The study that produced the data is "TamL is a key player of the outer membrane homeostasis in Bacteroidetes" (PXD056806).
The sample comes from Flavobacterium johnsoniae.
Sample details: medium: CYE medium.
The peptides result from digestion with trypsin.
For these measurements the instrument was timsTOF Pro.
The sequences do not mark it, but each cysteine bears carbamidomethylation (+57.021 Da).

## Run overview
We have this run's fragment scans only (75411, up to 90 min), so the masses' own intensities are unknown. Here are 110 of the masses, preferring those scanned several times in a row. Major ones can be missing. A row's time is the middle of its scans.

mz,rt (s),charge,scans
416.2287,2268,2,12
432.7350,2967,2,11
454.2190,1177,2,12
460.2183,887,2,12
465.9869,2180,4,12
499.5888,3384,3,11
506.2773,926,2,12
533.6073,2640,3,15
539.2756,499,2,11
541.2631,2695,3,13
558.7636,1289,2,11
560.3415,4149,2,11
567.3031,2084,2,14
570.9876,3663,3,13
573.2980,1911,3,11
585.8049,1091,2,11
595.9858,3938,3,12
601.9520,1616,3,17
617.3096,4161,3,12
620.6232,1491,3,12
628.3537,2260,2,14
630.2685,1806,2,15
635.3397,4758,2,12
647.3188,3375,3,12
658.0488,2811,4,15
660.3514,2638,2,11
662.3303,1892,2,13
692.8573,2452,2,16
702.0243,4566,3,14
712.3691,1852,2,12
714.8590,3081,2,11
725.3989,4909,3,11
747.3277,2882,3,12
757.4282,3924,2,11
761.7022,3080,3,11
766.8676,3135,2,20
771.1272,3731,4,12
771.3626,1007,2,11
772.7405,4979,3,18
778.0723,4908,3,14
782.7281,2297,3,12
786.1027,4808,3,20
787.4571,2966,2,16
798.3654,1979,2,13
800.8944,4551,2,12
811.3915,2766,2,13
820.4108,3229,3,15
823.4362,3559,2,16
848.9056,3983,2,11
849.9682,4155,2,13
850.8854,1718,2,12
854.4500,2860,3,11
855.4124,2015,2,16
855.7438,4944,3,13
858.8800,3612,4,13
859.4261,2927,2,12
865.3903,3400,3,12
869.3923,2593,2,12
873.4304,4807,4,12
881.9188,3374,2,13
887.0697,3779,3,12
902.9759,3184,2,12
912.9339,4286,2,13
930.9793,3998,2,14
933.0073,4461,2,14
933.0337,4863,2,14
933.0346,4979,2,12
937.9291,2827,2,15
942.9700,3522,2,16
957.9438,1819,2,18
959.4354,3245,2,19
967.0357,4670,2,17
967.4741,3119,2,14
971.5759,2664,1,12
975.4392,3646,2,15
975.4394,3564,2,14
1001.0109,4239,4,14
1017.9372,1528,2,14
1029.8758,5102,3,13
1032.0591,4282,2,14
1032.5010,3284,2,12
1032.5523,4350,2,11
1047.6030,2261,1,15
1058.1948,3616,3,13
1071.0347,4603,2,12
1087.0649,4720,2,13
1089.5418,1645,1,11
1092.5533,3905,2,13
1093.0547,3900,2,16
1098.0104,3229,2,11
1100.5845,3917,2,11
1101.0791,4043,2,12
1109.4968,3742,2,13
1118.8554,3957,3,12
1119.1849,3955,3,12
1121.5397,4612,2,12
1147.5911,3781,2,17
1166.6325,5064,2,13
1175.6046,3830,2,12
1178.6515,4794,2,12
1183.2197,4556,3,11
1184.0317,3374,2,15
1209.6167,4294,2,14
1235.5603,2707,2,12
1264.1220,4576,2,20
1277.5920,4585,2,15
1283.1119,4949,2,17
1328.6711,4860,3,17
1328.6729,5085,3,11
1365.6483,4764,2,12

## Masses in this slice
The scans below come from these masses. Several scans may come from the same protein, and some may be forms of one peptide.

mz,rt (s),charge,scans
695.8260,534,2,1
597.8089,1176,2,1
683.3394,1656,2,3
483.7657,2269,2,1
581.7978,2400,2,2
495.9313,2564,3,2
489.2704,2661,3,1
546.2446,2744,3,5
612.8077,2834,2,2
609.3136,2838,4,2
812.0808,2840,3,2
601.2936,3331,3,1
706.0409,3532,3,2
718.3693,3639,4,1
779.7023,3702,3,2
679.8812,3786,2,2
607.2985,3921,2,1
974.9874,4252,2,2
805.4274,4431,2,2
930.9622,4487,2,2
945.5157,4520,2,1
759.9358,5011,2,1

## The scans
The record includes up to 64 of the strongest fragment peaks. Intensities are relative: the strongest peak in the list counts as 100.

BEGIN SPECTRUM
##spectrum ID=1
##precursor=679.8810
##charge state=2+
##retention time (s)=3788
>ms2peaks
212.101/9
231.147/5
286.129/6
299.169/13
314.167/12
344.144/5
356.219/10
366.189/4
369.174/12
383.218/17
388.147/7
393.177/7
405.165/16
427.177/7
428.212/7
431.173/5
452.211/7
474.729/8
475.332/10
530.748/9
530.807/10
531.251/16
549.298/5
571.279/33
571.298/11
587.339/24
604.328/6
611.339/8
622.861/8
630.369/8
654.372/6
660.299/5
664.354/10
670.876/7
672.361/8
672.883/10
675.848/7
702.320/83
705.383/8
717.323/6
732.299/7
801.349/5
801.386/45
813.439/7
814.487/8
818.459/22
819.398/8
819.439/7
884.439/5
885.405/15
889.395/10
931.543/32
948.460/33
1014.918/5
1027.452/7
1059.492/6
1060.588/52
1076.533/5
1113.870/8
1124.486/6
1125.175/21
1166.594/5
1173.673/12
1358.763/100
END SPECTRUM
Fragment matches:
b3: 299.169
IDD internal: 344.144
LEI internal: 356.219
b4: 428.212
y4: 475.332
y9 2+: 530.807
y10 2+: 587.339
y11 2+: 622.861
b6: 654.372
prec-H2O 2+: 670.876
y6: 705.383
y7: 818.459
b8: 884.439
y8: 931.543
y9: 1060.588
y10: 1173.673
Candidate: NALEIIDDVTKK, probability 99%

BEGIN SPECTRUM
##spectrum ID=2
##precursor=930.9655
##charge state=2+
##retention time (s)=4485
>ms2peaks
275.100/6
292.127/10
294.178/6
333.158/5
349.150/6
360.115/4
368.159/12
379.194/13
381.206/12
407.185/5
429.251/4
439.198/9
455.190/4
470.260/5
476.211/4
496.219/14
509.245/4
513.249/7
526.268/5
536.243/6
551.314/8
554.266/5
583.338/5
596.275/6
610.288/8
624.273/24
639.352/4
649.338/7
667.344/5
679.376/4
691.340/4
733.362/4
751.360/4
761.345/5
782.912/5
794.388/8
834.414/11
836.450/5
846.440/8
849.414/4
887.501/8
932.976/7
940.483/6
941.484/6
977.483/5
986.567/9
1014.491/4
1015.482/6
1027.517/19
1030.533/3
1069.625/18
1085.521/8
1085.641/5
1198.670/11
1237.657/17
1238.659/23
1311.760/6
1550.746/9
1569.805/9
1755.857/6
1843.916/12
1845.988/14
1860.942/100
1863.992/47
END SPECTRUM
Fragment matches:
b2-NH3: 275.100
b2: 292.127
y2: 294.178
QFG internal: 333.158
SNF internal: 349.150
y3: 381.206
b3: 439.198
b4: 496.219
y5: 551.314
b5: 624.273
y6: 679.376
b7: 834.414
y8: 940.483
y8 isotope: 941.484
y9: 1027.517
y11: 1237.657
y11 isotope: 1238.659
b14-NH3: 1550.746
y14: 1569.805
Candidate: YQFGQPISNFQGISFK, probability 99%

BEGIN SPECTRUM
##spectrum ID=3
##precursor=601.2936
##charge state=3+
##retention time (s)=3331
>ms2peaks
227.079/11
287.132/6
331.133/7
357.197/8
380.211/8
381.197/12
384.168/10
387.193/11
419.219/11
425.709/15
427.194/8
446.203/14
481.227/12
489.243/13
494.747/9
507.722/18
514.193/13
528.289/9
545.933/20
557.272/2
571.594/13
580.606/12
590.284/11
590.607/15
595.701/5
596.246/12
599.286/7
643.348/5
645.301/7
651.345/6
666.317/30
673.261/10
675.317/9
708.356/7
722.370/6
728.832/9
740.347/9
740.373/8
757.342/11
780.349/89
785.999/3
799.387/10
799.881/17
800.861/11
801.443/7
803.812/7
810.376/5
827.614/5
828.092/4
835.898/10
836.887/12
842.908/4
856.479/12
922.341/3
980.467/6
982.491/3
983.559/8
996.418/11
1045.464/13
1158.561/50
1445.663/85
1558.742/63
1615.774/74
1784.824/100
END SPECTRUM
Fragment matches:
b3: 357.197
y3-H2O: 387.193
y7-NH3 2+: 446.203
y6: 780.349
y14-H2O 2+: 799.387
y14-NH3 2+: 799.881
y8: 1045.464
y9: 1158.561
y12: 1445.663
y13: 1558.742
y14: 1615.774
Candidate: WGLSAELHQPDYETR, probability 90%

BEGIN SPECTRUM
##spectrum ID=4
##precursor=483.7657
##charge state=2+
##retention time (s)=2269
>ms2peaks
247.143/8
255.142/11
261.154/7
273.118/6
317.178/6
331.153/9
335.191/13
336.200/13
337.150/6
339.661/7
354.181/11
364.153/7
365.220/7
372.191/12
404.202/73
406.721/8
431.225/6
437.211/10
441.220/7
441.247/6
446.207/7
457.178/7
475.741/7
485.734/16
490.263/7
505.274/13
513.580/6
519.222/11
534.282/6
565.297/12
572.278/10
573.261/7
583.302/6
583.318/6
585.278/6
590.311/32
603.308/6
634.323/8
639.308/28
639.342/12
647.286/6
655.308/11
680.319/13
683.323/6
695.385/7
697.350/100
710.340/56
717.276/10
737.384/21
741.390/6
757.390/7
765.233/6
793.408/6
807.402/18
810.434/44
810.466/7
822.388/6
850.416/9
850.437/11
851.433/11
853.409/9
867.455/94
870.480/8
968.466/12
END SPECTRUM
Fragment matches:
y3-H2O: 317.178
y3: 335.191
y5-H2O: 565.297
y5: 583.302
y6-NH3: 680.319
y6: 697.350
y7-NH3: 793.408
y7: 810.434
y8: 867.455
Candidate: VGLNTFTSK, probability 99%

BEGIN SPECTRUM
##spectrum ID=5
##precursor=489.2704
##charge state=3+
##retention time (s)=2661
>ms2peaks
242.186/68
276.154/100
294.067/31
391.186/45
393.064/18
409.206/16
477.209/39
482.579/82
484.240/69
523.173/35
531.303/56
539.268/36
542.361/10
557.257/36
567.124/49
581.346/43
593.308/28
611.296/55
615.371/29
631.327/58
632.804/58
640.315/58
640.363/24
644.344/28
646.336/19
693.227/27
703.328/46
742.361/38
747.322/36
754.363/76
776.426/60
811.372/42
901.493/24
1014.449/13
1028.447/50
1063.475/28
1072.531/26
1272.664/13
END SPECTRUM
Fragment matches:
b2: 242.186
y2: 276.154
y3: 391.186
y6: 754.363
y7: 811.372
Candidate: LKNVSLGYSLDEK, probability 90%

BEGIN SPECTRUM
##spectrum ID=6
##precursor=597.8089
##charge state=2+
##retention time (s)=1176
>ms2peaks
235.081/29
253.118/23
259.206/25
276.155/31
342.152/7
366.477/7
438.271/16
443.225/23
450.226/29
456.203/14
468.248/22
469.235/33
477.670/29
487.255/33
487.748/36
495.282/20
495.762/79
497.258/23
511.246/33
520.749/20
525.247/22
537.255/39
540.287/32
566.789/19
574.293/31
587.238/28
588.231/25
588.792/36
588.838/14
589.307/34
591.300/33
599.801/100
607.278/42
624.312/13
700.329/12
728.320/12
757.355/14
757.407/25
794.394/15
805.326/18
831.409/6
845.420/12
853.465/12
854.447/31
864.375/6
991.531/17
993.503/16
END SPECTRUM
Fragment matches:
b3: 342.152
y3: 438.271
b4: 456.203
y8-NH3 2+: 487.255
y8 2+: 495.762
b5: 587.238
prec-H2O 2+: 588.792
b6: 700.329
b7: 757.355
y7: 853.465
Candidate: GFHNMIGYKK, probability 99%

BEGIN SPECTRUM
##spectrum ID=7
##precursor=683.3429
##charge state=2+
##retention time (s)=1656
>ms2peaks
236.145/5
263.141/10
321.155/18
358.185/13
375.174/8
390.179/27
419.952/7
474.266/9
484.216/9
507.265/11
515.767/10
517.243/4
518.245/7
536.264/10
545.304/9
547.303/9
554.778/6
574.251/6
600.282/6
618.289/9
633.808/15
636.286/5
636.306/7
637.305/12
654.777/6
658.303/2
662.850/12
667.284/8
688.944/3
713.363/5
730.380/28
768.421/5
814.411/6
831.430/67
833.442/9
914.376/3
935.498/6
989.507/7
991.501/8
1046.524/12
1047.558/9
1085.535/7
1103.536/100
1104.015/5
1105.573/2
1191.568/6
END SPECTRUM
Fragment matches:
b2: 263.141
y4: 474.266
b6-H2O: 517.243
y5: 545.304
b7-H2O: 618.289
y13 2+: 633.808
b7: 636.306
y7-NH3: 713.363
y7: 730.380
y8-NH3: 814.411
y8: 831.430
y10: 989.507
y11: 1046.524
y12-H2O: 1085.535
y12: 1103.536
b13: 1191.568
Candidate: VYGGGTTGQAEAVR, probability 99%

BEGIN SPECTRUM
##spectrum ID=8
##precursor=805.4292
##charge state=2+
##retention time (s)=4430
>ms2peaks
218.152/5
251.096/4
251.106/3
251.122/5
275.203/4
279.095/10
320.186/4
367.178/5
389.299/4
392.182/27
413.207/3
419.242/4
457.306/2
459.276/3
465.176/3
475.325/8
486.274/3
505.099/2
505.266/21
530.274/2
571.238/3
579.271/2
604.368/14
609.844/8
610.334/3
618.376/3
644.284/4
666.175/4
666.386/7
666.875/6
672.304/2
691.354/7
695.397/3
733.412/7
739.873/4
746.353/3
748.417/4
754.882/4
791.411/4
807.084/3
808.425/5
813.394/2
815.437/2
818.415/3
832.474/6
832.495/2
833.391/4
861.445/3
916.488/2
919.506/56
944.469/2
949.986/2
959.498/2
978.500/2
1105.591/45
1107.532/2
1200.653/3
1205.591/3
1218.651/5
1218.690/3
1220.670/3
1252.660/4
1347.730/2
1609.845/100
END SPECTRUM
Fragment matches:
a2: 251.106
y2: 275.203
b2: 279.095
b3: 392.182
y4-H2O: 457.306
y4: 475.325
IWSV internal: 486.274
b4: 505.266
y5: 604.368
y10 2+: 609.844
y11 2+: 666.386
b5: 691.354
y6: 733.412
y7-NH3: 815.437
y7: 832.474
y8: 919.506
y9: 1105.591
y10-H2O: 1200.653
y10: 1218.690
prec: 1609.845
Candidate: DYIIWSVEESLKK, probability 99%

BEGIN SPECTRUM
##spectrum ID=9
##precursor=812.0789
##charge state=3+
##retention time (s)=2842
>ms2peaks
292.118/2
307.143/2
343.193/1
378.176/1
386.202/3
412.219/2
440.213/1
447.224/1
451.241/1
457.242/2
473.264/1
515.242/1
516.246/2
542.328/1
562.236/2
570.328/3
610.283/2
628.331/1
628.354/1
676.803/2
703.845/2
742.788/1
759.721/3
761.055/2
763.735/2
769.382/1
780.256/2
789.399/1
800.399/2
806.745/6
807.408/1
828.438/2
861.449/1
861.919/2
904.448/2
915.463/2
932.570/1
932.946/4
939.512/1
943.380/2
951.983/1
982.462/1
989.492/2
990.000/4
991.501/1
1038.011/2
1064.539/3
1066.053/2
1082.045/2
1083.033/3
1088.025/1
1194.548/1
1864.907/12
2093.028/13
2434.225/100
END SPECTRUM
Fragment matches:
y2: 307.143
b4: 343.193
y3: 378.176
b5-NH3: 440.213
b5: 457.242
y4: 515.242
a6: 542.328
b6: 570.328
y5: 628.331
y7: 828.438
y16 2+: 904.448
y17 2+: 932.946
b19-NH3 2+: 951.983
y18 2+: 989.492
y18 2+ isotope: 990.000
y19-NH3 2+: 1038.011
b21 2+: 1064.539
y20 2+: 1082.045
y17: 1864.907
prec: 2434.225
Candidate: ASLANIGSQIGDRDHATVLHACK, probability 90%

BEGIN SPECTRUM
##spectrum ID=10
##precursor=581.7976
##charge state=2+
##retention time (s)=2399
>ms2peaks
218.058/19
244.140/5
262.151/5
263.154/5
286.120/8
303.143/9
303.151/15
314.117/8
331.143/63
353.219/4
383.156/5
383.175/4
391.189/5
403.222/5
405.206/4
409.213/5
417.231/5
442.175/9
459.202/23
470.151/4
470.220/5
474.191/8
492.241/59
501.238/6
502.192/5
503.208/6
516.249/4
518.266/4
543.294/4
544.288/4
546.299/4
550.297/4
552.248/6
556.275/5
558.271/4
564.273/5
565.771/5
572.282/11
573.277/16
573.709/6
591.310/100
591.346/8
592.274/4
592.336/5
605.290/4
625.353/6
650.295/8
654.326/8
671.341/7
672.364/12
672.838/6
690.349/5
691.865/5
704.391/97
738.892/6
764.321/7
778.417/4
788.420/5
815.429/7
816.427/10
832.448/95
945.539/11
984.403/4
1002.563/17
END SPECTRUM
Fragment matches:
b2: 218.058
y2-H2O: 244.140
y2: 262.151
a3: 303.151
b3: 331.143
y3: 391.189
b4-NH3: 442.175
b4: 459.202
y4: 492.241
a5: 544.288
b5: 572.282
prec-NH3 2+: 573.277
y5: 591.310
b6-NH3: 654.326
y6: 704.391
y7-NH3: 815.429
y7: 832.448
y8: 945.539
y9: 1002.563
Candidate: CGIQLVTESR, probability 99%

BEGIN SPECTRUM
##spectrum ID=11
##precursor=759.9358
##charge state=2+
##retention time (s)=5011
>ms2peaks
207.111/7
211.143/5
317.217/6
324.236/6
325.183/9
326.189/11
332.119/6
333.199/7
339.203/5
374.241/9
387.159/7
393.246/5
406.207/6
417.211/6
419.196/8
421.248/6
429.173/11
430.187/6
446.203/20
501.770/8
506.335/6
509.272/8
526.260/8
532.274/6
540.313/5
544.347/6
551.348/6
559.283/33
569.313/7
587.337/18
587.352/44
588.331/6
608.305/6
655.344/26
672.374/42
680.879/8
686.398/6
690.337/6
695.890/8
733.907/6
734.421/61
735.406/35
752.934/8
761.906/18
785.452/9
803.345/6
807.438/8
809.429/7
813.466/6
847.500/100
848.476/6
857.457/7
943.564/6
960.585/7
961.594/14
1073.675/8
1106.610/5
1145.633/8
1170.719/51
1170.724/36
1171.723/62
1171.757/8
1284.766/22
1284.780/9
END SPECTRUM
Fragment matches:
a2: 207.111
PL internal: 211.143
y3: 317.217
b3-NH3: 332.119
y4: 374.241
b4-NH3: 429.173
b4: 446.203
b5: 559.283
y7: 587.352
b6-NH3: 655.344
b6: 672.374
y8: 734.421
b7: 785.452
y9: 847.500
y10-NH3: 943.564
y10: 960.585
y11: 1073.675
b11: 1145.633
y12: 1170.724
y13: 1284.766
Candidate: SFNPLLIFGGVGLGK, probability 99%

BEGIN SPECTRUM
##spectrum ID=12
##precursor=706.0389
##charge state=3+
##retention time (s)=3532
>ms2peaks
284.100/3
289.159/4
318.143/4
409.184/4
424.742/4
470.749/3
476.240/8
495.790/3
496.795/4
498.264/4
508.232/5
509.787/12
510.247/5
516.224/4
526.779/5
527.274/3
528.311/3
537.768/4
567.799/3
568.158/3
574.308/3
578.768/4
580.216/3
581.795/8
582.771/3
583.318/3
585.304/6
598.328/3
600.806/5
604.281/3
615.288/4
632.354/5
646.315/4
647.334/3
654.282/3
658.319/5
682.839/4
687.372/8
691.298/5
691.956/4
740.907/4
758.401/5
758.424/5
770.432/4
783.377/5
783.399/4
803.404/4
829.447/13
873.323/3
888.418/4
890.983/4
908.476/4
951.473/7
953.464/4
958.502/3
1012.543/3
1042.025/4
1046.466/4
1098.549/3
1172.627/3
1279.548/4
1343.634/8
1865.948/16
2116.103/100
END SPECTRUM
Fragment matches:
b8 2+: 424.742
y9 2+: 476.240
y4: 498.264
b10 2+: 509.787
b11-H2O 2+: 574.308
b11 2+: 583.318
b14-NH3 2+: 687.372
y7: 783.377
y9: 951.473
y10: 1098.549
y18: 1865.948
prec: 2116.103
Candidate: HLSDGKPLGIFPAGEVSTYK, probability 90%

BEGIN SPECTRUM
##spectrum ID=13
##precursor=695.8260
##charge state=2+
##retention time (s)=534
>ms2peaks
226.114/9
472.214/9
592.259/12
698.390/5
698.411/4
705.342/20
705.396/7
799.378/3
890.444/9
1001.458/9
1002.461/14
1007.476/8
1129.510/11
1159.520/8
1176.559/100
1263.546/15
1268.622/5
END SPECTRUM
Fragment matches:
y5: 592.259
y6: 705.342
y8: 890.444
b10: 1001.458
b11: 1129.510
y11-NH3: 1159.520
y11: 1176.559
Candidate: DVNGDGKLDSQDK, probability 99%

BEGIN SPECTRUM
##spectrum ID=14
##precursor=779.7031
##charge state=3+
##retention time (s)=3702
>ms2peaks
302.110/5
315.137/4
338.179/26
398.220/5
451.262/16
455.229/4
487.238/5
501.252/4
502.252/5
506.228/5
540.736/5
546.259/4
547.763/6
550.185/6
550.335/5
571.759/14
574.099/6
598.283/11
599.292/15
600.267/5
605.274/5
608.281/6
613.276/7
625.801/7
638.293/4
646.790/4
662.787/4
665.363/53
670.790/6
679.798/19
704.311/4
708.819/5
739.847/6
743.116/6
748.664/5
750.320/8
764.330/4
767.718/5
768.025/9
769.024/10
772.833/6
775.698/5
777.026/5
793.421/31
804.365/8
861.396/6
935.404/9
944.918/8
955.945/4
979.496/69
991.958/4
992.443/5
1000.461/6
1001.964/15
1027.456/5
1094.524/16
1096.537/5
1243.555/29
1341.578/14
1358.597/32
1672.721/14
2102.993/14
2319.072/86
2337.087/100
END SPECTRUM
Fragment matches:
DW internal: 302.110
y2: 338.179
y3: 451.262
b10-NH3 2+: 506.228
y8 2+: 547.763
y4: 550.335
b11 2+: 571.759
y9 2+: 598.283
b12-H2O 2+: 613.276
y10-NH3 2+: 646.790
y5: 665.363
b13-H2O 2+: 670.790
b13 2+: 679.798
b14-NH3 2+: 764.330
b14 2+: 772.833
y6: 793.421
b17-NH3 2+: 935.404
y7: 979.496
b18-NH3 2+: 991.958
y17-H2O 2+: 992.443
b18 2+: 1000.461
y8: 1094.524
b12: 1243.555
b13-NH3: 1341.578
b13: 1358.597
b15: 1672.721
y18: 2102.993
prec: 2337.087
Candidate: SFTTHTQGPANTDWQDVIYR, probability 90%

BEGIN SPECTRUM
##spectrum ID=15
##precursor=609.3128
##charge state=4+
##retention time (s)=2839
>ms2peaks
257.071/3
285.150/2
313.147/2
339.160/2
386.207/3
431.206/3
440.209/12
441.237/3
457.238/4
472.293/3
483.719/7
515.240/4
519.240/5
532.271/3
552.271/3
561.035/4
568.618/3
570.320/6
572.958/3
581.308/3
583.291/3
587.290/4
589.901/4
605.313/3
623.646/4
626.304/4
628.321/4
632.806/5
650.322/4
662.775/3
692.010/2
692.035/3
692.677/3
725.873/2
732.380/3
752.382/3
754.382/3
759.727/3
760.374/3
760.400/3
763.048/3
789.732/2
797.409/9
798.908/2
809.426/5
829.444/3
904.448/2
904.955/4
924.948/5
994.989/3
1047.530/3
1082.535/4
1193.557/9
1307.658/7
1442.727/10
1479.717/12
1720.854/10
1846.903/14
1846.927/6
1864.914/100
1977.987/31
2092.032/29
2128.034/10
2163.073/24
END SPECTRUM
The same neutral mass as scan 9, in a different charge state and at about the same time. Shared peaks include that scan's b5, b6, y4, y5, y16 2+ and y17.
Fragment matches:
b5-NH3: 440.209
y8-H2O 2+: 441.237
b5: 457.238
y4: 515.240
b6: 570.320
y5: 628.321
y16 2+: 904.448
y16 2+ isotope: 904.955
y11: 1307.658
y13: 1479.717
y15: 1720.854
y17-H2O: 1846.903
y17: 1864.914
y18: 1977.987
y19: 2092.032
y20: 2163.073
Candidate: ASLANIGSQIGDRDHATVLHACK, probability 90%

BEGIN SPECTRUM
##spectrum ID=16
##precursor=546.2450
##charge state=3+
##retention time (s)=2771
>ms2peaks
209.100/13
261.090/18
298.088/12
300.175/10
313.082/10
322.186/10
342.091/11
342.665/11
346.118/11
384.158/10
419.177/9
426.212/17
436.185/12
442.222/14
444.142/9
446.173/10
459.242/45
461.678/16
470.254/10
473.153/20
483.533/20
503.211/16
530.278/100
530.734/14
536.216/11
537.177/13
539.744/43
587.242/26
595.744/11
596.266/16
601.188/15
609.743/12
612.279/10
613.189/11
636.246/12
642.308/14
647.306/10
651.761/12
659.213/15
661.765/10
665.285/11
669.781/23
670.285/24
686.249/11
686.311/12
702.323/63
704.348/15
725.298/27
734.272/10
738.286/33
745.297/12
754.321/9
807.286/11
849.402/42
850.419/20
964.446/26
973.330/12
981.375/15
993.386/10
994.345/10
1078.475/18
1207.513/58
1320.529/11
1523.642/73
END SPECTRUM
Fragment matches: no assignments
Candidate: unknown

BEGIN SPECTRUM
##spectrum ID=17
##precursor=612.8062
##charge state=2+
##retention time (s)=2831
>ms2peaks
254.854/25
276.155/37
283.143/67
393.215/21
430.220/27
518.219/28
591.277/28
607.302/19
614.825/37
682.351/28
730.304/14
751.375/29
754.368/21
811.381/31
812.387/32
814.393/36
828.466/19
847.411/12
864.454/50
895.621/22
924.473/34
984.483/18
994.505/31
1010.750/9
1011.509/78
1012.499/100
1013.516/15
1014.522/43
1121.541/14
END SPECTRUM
Against scan 5, the neutral mass is about 241.19 Da lighter. The peaks in common include scan 5's y2, y6 and y7.
Fragment matches:
y2: 276.155
b3-H2O: 283.143
y6: 754.368
y7: 811.381
y7 isotope: 812.387
y8: 924.473
y9: 1011.509
Candidate: NVSLGYSLDEK, probability 99%

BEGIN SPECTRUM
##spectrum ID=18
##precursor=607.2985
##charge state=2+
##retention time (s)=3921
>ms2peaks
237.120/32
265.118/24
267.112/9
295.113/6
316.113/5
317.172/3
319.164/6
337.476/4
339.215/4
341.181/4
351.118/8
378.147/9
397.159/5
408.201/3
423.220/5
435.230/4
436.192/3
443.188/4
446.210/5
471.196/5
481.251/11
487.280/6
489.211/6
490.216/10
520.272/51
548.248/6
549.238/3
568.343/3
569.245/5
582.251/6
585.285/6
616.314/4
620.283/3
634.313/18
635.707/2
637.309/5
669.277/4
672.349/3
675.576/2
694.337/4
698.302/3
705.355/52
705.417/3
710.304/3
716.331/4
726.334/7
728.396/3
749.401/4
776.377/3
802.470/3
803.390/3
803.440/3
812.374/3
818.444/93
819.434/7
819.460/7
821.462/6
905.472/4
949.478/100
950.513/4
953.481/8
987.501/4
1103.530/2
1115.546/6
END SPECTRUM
Fragment matches:
a2: 237.120
b2: 265.118
YM internal: 295.113
b3-H2O: 378.147
y3: 423.220
y4: 520.272
y5-H2O: 616.314
y5: 634.313
b6: 694.337
y6: 705.355
y7: 818.444
y8: 949.478
Candidate: TYMLANPFEK, probability 99%

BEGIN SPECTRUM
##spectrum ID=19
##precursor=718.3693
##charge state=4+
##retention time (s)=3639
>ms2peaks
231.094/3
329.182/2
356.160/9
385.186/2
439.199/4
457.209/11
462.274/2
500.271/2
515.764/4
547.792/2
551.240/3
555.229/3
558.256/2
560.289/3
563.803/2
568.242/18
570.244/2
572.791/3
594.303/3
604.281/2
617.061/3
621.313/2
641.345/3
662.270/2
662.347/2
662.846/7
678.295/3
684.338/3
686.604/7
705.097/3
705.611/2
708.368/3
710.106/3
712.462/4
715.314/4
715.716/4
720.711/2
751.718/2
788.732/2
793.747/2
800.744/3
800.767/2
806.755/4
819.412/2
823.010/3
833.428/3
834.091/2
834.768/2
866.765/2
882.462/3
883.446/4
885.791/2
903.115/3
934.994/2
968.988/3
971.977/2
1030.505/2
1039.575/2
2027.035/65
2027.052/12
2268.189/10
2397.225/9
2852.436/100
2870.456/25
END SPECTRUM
Fragment matches:
b3-NH3: 356.160
b4-NH3: 457.209
y4: 462.274
y9 2+: 515.764
b12-H2O 2+: 684.338
y22 3+: 833.428
y23 3+: 882.462
y9: 1030.505
y18: 2027.035
y20: 2268.189
y21: 2397.225
prec: 2870.456
Candidate: QPFTEQLPSSNRVPMKPQEVDAPFK, probability 90%

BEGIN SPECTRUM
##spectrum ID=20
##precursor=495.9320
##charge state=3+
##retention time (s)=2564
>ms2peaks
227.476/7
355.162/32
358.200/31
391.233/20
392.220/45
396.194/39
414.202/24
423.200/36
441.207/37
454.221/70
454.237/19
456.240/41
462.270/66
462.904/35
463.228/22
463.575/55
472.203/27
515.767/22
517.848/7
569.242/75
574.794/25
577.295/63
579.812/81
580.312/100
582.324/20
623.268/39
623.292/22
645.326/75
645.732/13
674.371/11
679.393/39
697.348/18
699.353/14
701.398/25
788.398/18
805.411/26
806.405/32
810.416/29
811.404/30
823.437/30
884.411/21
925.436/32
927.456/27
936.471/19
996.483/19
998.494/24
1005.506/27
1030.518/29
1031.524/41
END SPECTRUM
Relative to scan 19, the neutral mass is about 1384.67 Da lighter. Shared peaks include that scan's y4, y9 and y9 2+.
Fragment matches:
PQE internal: 355.162
y3: 391.233
y4: 462.270
y12 3+: 462.904
QEVD internal: 472.203
y9 2+: 515.767
y5: 577.295
y10 2+: 579.812
y10 2+ isotope: 580.312
y11 2+: 645.326
y7-NH3: 788.398
y7: 805.411
b7: 810.416
y9: 1030.518
Candidate: VPMKPQEVDAPFK, probability 99%

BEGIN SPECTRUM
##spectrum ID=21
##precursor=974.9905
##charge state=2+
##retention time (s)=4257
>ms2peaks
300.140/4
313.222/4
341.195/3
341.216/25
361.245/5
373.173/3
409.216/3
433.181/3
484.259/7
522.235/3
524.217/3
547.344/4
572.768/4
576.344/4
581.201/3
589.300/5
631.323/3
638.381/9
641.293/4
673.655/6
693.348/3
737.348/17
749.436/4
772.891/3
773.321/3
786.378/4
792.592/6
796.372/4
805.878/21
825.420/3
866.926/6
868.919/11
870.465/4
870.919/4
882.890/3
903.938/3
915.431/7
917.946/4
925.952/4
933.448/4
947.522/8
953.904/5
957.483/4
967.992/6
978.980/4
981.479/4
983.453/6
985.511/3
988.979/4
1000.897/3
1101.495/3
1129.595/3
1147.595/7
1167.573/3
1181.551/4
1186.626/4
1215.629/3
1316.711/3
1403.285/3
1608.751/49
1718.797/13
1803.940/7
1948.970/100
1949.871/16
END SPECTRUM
Fragment matches: no assignments
Candidate: unassigned

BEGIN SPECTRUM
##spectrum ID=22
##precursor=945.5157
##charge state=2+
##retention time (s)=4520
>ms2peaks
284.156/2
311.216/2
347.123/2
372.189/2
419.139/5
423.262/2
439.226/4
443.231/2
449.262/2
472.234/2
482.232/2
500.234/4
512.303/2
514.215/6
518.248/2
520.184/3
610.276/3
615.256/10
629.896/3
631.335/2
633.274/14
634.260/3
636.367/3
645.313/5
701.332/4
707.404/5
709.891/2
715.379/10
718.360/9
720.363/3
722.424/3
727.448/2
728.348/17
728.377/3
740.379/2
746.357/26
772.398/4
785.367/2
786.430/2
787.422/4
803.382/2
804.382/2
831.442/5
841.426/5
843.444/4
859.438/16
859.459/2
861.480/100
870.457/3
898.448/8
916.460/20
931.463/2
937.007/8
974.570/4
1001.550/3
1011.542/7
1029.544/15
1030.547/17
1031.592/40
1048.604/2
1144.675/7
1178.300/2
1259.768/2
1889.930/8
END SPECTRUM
Fragment matches:
b3-H2O: 284.156
SSED internal: 419.139
y3: 423.262
b5-H2O: 500.234
b5: 518.248
b6-H2O: 615.256
b6: 633.274
y5: 636.367
y6: 707.404
a7: 718.360
b7-H2O: 728.348
b7: 746.357
y15-NH3 2+: 786.430
a8: 831.442
b8-H2O: 841.426
b8: 859.438
y8: 861.480
b9-H2O: 898.448
b9: 916.460
prec-NH3 2+: 937.007
y9: 974.570
a10: 1001.550
b10-H2O: 1011.542
b10: 1029.544
b10 isotope: 1030.547
y10: 1031.592
y11: 1144.675
Candidate: ITSSEDLLGLPGANVYIK, probability 99%

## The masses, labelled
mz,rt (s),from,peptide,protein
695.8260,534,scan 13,DVNGDGKLDSQDK,SusC-like TonB-dependent receptor (A5FC74)
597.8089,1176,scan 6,GFHNMIGYKK,Lipid A deacylase LpxR family protein (A0A1M5TH62)
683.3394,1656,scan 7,VYGGGTTGQAEAVR,rpsI
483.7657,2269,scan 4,VGLNTFTSK,SusC-like TonB-dependent receptor (A5FC74)
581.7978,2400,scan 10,CGIQLVTESR,Predicted oxidoreductase (A0A1M5S2R3)
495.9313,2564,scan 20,VPMKPQEVDAPFK,dnaA
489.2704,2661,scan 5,LKNVSLGYSLDEK,SusC-like TonB-dependent receptor (A5FC74)
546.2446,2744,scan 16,unlabelled,-
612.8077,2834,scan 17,NVSLGYSLDEK,SusC-like TonB-dependent receptor (A5FC74)
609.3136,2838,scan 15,ASLANIGSQIGDRDHATVLHACK,dnaA
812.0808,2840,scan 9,ASLANIGSQIGDRDHATVLHACK,dnaA
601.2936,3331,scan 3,WGLSAELHQPDYETR,dnaA
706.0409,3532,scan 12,HLSDGKPLGIFPAGEVSTYK,Phospholipid/glycerol acyltransferase (A5FLQ1)
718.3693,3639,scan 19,QPFTEQLPSSNRVPMKPQEVDAPFK,dnaA
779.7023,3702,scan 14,SFTTHTQGPANTDWQDVIYR,SusC-like TonB-dependent receptor (A5FC74)
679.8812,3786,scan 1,NALEIIDDVTKK,Muramoyltetrapeptide carboxypeptidase (A0A1M5H888)
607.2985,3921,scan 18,TYMLANPFEK,Phospholipid/glycerol acyltransferase (A5FLQ1)
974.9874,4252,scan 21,unlabelled,-
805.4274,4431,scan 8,DYIIWSVEESLKK,Predicted oxidoreductase (A0A1M5S2R3)
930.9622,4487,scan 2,YQFGQPISNFQGISFK,Cyclohex-1-ene-1-carbonyl-CoA dehydrogenase (A0A1M5U932)
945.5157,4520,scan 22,ITSSEDLLGLPGANVYIK,SusC-like TonB-dependent receptor (A5FC74)
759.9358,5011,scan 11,SFNPLLIFGGVGLGK,dnaA

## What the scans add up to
- Scans 3, 9, 11, 15, 19 and 20: 5 peptides of Chromosomal replication initiator protein DnaA (dnaA, A0A1J7BZ45). These scans cover residues 91-115, 172-186, 296-310 and 428-450 of its 475 residues.
- Scans 4, 5, 13, 14, 17 and 22: 6 peptides of SusC-like TonB-dependent receptor (Fjoh_4194, A5FC74). These scans cover residues 36-53, 271-290, 347-355, 817-829 and 921-933 of its 1000 residues.
- Scans 8 and 10: 2 peptides of Predicted oxidoreductase (SAMN05444388_109100, A0A1M5S2R3). These scans cover residues 78-87 and 99-111 of its 290 residues.
- Scans 12 and 18: 2 peptides of Phospholipid/glycerol acyltransferase (Fjoh_0833, A5FLQ1). These scans cover residues 151-170 and 265-274 of its 600 residues.